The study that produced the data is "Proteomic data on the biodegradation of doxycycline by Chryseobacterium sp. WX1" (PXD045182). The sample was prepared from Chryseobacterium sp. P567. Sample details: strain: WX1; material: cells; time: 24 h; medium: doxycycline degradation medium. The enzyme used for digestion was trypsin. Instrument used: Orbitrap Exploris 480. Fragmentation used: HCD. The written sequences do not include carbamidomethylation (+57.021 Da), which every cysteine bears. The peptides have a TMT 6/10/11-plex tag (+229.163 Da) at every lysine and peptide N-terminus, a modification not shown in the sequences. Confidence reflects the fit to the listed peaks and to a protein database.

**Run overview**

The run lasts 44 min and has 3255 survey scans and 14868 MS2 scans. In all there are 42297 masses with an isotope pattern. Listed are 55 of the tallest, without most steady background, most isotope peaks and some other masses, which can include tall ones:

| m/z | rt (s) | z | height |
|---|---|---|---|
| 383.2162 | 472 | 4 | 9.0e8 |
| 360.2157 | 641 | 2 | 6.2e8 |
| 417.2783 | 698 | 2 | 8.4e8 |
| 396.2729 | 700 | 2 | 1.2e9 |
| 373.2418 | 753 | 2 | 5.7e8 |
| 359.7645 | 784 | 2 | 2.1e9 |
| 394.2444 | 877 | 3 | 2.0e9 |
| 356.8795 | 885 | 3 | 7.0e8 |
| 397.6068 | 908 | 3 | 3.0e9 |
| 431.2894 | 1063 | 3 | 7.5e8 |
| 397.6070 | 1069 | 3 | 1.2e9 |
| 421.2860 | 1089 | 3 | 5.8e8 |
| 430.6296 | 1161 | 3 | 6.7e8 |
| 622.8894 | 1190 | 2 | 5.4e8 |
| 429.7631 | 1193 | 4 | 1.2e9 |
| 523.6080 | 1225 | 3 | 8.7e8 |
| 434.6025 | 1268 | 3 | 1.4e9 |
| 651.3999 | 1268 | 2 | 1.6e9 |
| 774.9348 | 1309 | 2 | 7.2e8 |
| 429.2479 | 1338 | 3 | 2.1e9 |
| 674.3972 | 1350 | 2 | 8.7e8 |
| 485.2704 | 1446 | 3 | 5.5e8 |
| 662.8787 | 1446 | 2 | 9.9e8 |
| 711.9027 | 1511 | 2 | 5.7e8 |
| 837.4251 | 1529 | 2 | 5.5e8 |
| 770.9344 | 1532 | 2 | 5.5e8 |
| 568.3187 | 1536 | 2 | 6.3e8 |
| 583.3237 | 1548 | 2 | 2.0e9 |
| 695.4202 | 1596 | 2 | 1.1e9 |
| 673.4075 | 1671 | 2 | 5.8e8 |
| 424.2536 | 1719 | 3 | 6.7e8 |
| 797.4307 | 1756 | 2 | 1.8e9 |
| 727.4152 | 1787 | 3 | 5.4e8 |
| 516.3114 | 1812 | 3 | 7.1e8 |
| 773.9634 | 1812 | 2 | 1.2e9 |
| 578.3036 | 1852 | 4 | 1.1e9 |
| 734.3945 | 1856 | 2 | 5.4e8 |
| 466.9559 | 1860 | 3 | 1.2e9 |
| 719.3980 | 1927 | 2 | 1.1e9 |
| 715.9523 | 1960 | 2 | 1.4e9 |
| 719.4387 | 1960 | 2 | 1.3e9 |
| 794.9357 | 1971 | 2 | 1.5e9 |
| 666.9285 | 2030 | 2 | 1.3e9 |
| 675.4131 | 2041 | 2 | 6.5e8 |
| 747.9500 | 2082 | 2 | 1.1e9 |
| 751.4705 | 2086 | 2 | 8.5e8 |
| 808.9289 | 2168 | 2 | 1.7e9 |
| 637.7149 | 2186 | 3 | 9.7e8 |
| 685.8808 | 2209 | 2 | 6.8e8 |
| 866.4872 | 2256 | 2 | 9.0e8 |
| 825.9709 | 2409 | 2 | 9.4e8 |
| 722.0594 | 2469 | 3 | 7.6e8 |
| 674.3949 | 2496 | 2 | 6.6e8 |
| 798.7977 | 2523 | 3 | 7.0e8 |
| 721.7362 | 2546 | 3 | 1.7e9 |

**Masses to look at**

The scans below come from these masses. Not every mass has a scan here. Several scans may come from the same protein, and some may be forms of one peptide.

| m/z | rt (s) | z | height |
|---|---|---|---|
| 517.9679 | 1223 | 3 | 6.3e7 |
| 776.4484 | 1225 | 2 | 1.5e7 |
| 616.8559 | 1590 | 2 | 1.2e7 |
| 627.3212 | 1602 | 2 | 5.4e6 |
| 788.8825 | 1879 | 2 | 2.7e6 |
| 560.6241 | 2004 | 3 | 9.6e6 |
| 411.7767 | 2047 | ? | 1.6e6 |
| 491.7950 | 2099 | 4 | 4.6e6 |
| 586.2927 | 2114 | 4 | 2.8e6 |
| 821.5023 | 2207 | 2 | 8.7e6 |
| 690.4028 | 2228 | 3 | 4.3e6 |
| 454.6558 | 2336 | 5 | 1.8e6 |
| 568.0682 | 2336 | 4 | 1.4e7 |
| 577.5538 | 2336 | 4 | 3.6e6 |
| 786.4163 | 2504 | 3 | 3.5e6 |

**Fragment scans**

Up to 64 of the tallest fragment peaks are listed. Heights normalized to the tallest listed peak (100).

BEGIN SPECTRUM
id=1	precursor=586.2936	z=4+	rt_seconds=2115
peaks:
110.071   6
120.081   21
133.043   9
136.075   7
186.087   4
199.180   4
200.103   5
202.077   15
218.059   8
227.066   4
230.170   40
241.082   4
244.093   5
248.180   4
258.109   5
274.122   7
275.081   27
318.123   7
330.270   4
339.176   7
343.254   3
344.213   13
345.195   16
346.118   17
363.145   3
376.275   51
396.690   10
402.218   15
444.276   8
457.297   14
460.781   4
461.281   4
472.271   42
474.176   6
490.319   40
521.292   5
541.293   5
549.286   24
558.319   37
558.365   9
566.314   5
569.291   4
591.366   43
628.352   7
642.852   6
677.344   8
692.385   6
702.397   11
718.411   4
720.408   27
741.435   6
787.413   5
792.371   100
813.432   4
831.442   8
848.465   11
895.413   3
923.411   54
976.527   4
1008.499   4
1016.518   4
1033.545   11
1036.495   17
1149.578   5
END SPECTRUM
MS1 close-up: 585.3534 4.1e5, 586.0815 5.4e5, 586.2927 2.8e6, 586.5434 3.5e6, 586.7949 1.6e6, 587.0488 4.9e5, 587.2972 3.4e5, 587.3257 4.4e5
Candidate: N(deam)GFQDMIICGGAQETNK
Confidence in the match: 0.95
Peaks accounted for:
b5 792.371
b6 923.411
y1 376.275
y3 591.366
cleaved tag 230.170
y2 490.319
CGG internal 275.081
y4 720.408
b3 549.286
imm F 120.081
b7 1036.495
CGGA internal 346.118
b1 345.195
b2 402.218
y5 848.465
y8 1033.545
y4-18 702.397
imm C(cam) 133.043
b4 677.344
CG internal 218.059
y5-17 831.442
IC internal 274.122
AQ internal 200.103
b8 1149.578
QE internal 258.109
a3 521.292
QD internal 244.093
a7 1008.499
y7 976.527
y8-17 1016.518
GGA internal 186.087
a6 895.413

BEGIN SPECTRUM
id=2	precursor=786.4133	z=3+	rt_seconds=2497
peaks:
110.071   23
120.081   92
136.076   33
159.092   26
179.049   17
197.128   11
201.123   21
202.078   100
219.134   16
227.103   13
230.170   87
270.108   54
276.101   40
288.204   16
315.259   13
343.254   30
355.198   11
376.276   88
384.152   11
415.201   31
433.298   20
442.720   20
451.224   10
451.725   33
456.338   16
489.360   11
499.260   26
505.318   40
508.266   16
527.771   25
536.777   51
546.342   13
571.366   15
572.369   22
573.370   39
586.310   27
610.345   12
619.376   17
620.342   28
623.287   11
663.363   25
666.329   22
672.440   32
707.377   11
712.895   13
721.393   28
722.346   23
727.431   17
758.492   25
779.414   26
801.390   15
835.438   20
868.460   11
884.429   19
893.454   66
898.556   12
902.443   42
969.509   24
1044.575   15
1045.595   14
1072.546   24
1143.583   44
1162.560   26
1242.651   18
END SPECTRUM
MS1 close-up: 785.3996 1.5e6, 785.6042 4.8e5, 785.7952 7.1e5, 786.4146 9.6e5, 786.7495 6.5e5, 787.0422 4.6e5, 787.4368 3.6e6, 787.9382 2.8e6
Candidate: EGSYLNPGDILTFTN(deam)EK
Confidence in the match: 0.99
Peaks accounted for:
imm F 120.081
y1 376.276
cleaved tag 230.170
b6 893.454
PGD internal 270.108
y2 505.318
imm Y 136.076
y4 721.393
y3 620.342
b5 779.414
b9 1162.560
y6 969.509
b4 666.329
y5 868.460
NPGD internal 384.152

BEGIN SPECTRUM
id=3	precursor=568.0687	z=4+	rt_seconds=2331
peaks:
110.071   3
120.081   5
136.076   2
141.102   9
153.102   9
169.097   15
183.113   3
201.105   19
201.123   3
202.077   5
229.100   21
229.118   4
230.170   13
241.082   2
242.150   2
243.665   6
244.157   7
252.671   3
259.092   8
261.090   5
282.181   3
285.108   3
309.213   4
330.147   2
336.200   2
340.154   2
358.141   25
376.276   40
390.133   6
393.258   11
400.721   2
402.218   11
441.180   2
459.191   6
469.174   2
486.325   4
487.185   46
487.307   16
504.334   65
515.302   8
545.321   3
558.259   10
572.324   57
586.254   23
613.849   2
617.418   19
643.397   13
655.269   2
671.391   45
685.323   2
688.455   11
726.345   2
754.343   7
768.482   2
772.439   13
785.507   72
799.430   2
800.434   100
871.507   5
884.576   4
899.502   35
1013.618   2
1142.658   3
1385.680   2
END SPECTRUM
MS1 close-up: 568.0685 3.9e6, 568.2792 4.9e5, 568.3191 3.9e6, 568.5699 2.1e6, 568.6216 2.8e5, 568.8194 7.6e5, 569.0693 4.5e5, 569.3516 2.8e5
Candidate: GDLGVEVPMEEVPAIQK
Confidence in the match: 0.99
Peaks accounted for:
b6 800.434
y5 785.507
y2 504.334
b4 572.324
PMEE internal 487.185
b5 671.391
y1 376.276
b7 899.502
PME internal 358.141
PMEEV internal 586.254
PM internal 229.100
y3 617.418
PM-28 internal 201.105
a3 487.307
PA internal 169.097
cleaved tag 230.170
a5 643.397
a6 772.439
b2 402.218
y4 688.455
y5^2 393.258
PA-28 internal 141.102
b3 515.302
EE internal 259.092
y2-17^2 244.157
MEE internal 390.133
ME internal 261.090
a7 871.507
y6 884.576
y3^2 309.213
y2-18 486.325
DL internal 229.118
PAI internal 282.181
DL-28 internal 201.123
y8 1142.658
y2^2 252.671
y5-17 768.482
EE-18 internal 241.082
y7 1013.618
b11 1385.680
IQ internal 242.150

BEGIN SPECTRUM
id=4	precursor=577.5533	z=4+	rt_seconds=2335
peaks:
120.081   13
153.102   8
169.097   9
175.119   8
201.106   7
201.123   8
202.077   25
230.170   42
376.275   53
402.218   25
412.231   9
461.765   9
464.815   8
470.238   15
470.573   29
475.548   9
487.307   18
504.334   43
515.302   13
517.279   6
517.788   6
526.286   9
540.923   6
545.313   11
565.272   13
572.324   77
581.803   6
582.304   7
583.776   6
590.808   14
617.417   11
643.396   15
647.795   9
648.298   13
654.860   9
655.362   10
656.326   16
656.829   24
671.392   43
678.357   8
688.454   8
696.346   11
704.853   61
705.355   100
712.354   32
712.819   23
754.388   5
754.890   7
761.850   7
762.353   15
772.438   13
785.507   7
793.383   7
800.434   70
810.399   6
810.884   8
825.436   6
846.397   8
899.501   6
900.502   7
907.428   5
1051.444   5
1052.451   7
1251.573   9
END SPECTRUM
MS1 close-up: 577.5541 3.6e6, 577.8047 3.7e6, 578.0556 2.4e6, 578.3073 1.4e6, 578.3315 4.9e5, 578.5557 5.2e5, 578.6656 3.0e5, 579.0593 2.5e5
Relative to scan 3, this peptide measures about 37.94 Da heavier. Recurring here: scan 3's b5, b6, b7, y1, y2, y3, y4 and y5.
Candidate: GDLGVEVPMEEVPAIQK with a calcium ion in place of two protons (+37.947 Da) (unlocalised)
Confidence in the match: 0.90
Peaks accounted for:
y10^2 13C 705.355
b4 572.324
b6 800.434
y10^2 704.853
y1 376.275
y2 504.334
b5 671.392
cleaved tag 230.170
b2 402.218
y9^2 13C 656.829
a3 487.307
y9^2 656.326
a5 643.396
y8^2 590.808
b3 515.302
a6 772.438
y10-17^2 696.346
y3 617.417
y7^2 526.286
PA internal 169.097
y4 688.454
y11^2 13C 754.890
y8-18^2 13C 582.304
y5 785.507
y7-18^2 517.279
y12-17^2 810.399
y8-18^2 581.803
b7 899.501
y11^2 754.388

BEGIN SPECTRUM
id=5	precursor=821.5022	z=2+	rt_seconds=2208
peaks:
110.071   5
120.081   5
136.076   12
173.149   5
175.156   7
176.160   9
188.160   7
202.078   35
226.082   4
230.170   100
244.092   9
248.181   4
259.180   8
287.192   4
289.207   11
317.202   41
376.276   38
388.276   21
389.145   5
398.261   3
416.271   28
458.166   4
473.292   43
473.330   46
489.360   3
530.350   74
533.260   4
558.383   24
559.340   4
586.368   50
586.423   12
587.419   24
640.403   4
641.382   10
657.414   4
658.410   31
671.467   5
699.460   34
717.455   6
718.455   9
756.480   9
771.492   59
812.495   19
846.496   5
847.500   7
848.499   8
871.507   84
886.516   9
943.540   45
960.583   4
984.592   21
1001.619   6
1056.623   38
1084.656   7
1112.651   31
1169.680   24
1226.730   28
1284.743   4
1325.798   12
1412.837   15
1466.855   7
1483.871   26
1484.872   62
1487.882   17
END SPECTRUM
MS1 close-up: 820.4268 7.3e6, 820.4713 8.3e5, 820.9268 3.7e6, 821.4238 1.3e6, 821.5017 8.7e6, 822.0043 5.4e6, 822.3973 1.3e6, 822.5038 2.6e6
Candidate: SVGILGDLQGPK
Confidence in the match: 0.99
Peaks accounted for:
cleaved tag 230.170
b7 871.507
y3 530.350
y5 771.492
y2 473.330
y7 943.540
b3 473.292
b1 317.202
y1 376.276
y8 1056.623
b5 699.460
y4 658.410
b9 1112.651
b2 416.271
y10 1226.730
b10 1169.680
a2 388.276
b8 984.592
p-18^2 812.495
y11 1325.798
a1 289.207
y4-17 641.382
b6 756.480
y6 886.516
a9 1084.656
a5 671.467
y4-18 640.403
b2-18 398.261

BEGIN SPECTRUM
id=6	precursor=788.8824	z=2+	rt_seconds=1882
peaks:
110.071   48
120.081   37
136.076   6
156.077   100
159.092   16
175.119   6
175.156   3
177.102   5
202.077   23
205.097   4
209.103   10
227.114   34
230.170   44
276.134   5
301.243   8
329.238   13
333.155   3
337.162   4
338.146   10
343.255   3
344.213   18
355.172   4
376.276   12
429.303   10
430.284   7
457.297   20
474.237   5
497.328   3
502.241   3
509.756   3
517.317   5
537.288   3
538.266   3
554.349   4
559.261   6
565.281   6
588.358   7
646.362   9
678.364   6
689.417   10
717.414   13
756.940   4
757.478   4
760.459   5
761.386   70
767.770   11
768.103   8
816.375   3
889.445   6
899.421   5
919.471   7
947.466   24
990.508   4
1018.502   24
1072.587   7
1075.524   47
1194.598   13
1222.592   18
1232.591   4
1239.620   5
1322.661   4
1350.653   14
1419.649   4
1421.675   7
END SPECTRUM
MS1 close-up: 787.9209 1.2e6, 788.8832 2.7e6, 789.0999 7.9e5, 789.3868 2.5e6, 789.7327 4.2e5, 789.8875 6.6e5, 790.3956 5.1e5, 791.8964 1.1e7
Candidate: VTSEDWAGFQAH
Confidence in the match: 0.99
Peaks accounted for:
y1 156.077
b5 761.386
imm H 110.071
b8 1075.524
cleaved tag 230.170
imm F 120.081
y2 227.114
b7 1018.502
b6 947.466
b9 1222.592
imm W 159.092
b10 1350.653
b1 329.238
a9 1194.598
y3-17 338.146
y2-18 209.103
b4 646.362
a1 301.243
b2 430.284
b11 1421.675
a6 919.471
y5 559.261
FQ internal 276.134
GF-28 internal 177.102
b3 517.317
y3-18 337.162
y3 355.172
a10 1322.661
GF internal 205.097
a7 990.508
y4 502.241
y7 816.375
GFQ internal 333.155

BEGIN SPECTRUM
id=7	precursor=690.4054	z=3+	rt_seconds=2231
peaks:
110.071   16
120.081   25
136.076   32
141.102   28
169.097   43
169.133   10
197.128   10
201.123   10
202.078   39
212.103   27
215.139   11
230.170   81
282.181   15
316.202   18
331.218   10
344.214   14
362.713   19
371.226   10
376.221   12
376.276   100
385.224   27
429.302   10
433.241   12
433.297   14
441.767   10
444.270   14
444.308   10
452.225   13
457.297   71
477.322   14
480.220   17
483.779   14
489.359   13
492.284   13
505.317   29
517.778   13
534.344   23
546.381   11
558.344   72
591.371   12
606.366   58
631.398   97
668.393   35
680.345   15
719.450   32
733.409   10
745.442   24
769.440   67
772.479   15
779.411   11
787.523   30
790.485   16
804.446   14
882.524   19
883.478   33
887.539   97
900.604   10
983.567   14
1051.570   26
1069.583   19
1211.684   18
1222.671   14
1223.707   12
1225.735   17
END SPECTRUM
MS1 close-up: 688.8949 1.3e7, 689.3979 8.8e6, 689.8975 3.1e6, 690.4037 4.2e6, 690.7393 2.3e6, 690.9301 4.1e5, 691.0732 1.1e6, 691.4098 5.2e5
Candidate: NLPNTNVSLPALTEK
Confidence in the match: 0.99
Peaks accounted for:
y1 376.276
y6 887.539
cleaved tag 230.170
b2 457.297
b5 769.440
y3 606.366
b4 668.393
b6 883.478
y4 719.450
y2 505.317
b8-18 1051.570
b8 1069.583
y5 790.485
y5-18 772.479
LPA internal 282.181
b1 344.214
y6^2 444.270
a2 429.302

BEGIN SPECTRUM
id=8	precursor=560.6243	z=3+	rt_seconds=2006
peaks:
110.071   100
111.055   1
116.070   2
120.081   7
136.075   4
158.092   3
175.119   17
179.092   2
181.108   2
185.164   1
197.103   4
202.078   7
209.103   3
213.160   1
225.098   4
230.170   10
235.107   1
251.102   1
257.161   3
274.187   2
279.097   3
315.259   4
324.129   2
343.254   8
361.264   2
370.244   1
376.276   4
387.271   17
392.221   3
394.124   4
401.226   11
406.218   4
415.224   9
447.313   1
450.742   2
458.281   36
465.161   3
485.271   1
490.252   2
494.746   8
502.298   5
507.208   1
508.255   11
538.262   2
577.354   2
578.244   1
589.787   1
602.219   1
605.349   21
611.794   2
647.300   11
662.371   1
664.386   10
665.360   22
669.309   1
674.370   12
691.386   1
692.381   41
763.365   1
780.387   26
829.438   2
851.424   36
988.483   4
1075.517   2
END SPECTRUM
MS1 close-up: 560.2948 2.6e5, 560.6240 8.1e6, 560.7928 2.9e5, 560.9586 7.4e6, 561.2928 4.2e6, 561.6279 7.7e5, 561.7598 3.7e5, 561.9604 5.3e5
Candidate: IN(deam)FSHADYDLVR
Confidence in the match: 0.99
Peaks accounted for:
imm H 110.071
b4 692.381
y7 851.424
b2 458.281
y6 780.387
y5 665.360
b3 605.349
y1 175.119
y3 387.271
b4-18 674.370
b7^2 508.255
b9^2 647.300
a4 664.386
cleaved tag 230.170
b5^2 415.224
y8^2 494.746
b1 343.254
imm F 120.081
y4 502.298
SH internal 225.098
b5-18^2 406.218
DYD internal 394.124
SH-28 internal 197.103
imm Y 136.075
y8 988.483
a1 315.259
HA internal 209.103
ADYD internal 465.161
y1-17 158.092
y2-17 257.161
DY internal 279.097
a3 577.354
y9 1075.517
y9^2 538.262
b6^2 450.742
y10^2 611.794
y2 274.187
HA-28 internal 181.108
b5 829.438
HAD internal 324.129
y11^2 669.309
DYDL internal 507.208
y3-17 370.244
y4-17 485.271
FS internal 235.107
DY-28 internal 251.102
LV internal 213.160
b8^2 589.787
y6-17 763.365
LV-28 internal 185.164

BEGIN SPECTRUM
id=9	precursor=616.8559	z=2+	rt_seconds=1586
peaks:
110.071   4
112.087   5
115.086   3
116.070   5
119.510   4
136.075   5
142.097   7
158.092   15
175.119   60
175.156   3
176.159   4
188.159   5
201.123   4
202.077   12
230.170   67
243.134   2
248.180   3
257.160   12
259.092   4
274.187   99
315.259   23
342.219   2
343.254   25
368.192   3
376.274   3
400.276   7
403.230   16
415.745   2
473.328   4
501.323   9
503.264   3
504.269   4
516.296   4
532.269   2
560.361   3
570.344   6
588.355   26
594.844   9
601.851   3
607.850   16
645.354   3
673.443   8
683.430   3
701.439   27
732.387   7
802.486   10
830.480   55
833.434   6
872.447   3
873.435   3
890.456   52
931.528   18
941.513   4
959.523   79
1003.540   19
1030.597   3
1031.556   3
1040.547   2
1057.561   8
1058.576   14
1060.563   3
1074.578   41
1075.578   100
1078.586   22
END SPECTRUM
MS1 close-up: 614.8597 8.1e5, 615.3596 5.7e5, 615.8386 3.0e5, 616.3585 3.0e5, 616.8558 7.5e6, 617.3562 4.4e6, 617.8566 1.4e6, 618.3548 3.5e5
Candidate: IGTSLEEVR
Confidence in the match: 0.99
Peaks accounted for:
y2 274.187
b7 959.523
cleaved tag 230.170
y1 175.119
b6 830.480
y8 890.456
b5 701.439
b4 588.355
b1 343.254
a1 315.259
a7 931.528
y3 403.230
p-18^2 607.850
y1-17 158.092
y2-17 257.160
a6 802.486
b3 501.323
a5 673.443
b2 400.276
y6 732.387
y7 833.434
b4-18 570.344
imm R-17 112.087
SL internal 201.123
a3 473.328
EE internal 259.092
b7-18 941.513
b5-18 683.430
y5 645.354
a4 560.361
y8-17 873.435
y8-18 872.447
LE internal 243.134
y4 532.269

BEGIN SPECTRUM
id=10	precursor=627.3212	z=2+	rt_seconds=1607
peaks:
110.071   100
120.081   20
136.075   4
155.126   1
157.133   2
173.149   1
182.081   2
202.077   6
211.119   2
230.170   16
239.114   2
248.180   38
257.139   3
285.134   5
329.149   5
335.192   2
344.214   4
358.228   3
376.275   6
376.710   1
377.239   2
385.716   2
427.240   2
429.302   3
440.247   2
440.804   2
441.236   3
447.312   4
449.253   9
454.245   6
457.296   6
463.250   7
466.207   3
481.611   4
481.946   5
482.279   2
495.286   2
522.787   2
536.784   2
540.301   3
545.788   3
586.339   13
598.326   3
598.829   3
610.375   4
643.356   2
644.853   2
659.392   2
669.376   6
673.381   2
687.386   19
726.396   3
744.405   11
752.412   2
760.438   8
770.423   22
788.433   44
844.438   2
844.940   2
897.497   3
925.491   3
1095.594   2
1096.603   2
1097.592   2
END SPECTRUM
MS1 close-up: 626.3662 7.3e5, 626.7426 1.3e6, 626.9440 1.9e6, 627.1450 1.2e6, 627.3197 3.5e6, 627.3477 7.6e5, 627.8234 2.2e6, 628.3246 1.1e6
Candidate: NIETTHFY
Confidence in the match: 0.99
Peaks accounted for:
imm H 110.071
b5 788.433
b5-18 770.423
imm F 120.081
b4 687.386
cleaved tag 230.170
b3 586.339
a5 760.438
b6^2 463.250
b2 457.296
b4-18 669.376
b6-18^2 454.245
HF internal 285.134
y2 329.149
b1 344.214
imm Y 136.075
HF-28 internal 257.139
y3 466.207
a6 897.497
a2 429.302
b6 925.491
a4 659.392
y1 182.081
TH-28 internal 211.119
TH internal 239.114
b7^2 536.784

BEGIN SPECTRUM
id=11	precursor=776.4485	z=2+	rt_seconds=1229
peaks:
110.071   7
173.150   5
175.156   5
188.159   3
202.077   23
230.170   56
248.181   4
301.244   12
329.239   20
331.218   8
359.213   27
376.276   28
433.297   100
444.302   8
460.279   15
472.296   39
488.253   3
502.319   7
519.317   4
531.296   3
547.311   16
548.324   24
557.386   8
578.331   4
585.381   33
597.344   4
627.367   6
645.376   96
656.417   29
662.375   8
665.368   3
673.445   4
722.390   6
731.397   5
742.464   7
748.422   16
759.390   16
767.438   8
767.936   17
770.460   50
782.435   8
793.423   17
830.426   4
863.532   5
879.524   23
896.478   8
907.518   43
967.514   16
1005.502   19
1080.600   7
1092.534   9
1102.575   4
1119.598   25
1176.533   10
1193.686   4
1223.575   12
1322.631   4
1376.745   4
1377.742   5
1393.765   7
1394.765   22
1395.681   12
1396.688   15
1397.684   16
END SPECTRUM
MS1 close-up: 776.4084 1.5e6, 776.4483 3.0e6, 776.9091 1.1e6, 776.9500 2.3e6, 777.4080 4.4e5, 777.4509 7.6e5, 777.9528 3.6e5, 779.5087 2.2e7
Candidate: ELIANHPN(deam)GK
Confidence in the match: 0.99
Peaks accounted for:
y2 433.297
y4 645.376
cleaved tag 230.170
b5 770.460
b6 907.518
b2 472.296
b3 585.381
b4 656.417
y1 376.276
b1 359.213
b8 1119.598
y3 548.324
a6 879.524
p-17^2 767.936
y7 967.514
a1 331.218
y6 896.478
y5 782.435
a2 444.302
p-18^2 767.438
a3 557.386
imm H 110.071
y8 1080.600
a5 742.464
y4-18 627.367
y9 1193.686
y9^2 597.344
b8-17 1102.575
y3-17 531.296

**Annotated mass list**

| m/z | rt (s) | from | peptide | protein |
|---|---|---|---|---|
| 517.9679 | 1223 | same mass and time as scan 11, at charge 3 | ELIANHPN(deam)GK | pyk |
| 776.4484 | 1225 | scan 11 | ELIANHPN(deam)GK | pyk |
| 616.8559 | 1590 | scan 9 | IGTSLEEVR | 3-oxoacyl-[acyl-carrier-protein] synthase 1 (A0A411DP12) |
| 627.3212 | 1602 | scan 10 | NIETTHFY | pyk |
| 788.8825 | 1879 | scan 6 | VTSEDWAGFQAH | zwf |
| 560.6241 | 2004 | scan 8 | IN(deam)FSHADYDLVR | pyk |
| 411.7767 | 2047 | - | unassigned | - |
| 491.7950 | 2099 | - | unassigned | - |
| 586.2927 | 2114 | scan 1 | N(deam)GFQDMIICGGAQETNK | 3-oxoacyl-[acyl-carrier-protein] synthase 1 (A0A411DP12) |
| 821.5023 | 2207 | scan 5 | SVGILGDLQGPK | pyk |
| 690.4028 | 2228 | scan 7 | NLPNTNVSLPALTEK | pyk |
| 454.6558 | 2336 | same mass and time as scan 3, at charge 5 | GDLGVEVPMEEVPAIQK | pyk |
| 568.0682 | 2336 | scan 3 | GDLGVEVPMEEVPAIQK | pyk |
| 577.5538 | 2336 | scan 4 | GDLGVEVPMEEVPAIQK, carrying a calcium ion in place of two protons (+37.947 Da) at an undetermined site | pyk |
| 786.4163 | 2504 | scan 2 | EGSYLNPGDILTFTN(deam)EK | pyk |

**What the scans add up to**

- Scans 1 and 9: 2 peptides of 3-oxoacyl-[acyl-carrier-protein] synthase 1 (EU348_12945, A0A411DP12, Chryseobacterium indologenes). These scans cover residues 16-24 and 179-195 of its 406 residues.
- Scans 2, 3, 4, 5, 7, 8, 10 and 11: 7 peptides of Pyruvate kinase (pyk, A0A411DI40, Chryseobacterium indologenes). These scans cover residues 37-48, 64-75, 83-99, 161-175, 207-216, 249-265 and 338-345 of its 481 residues.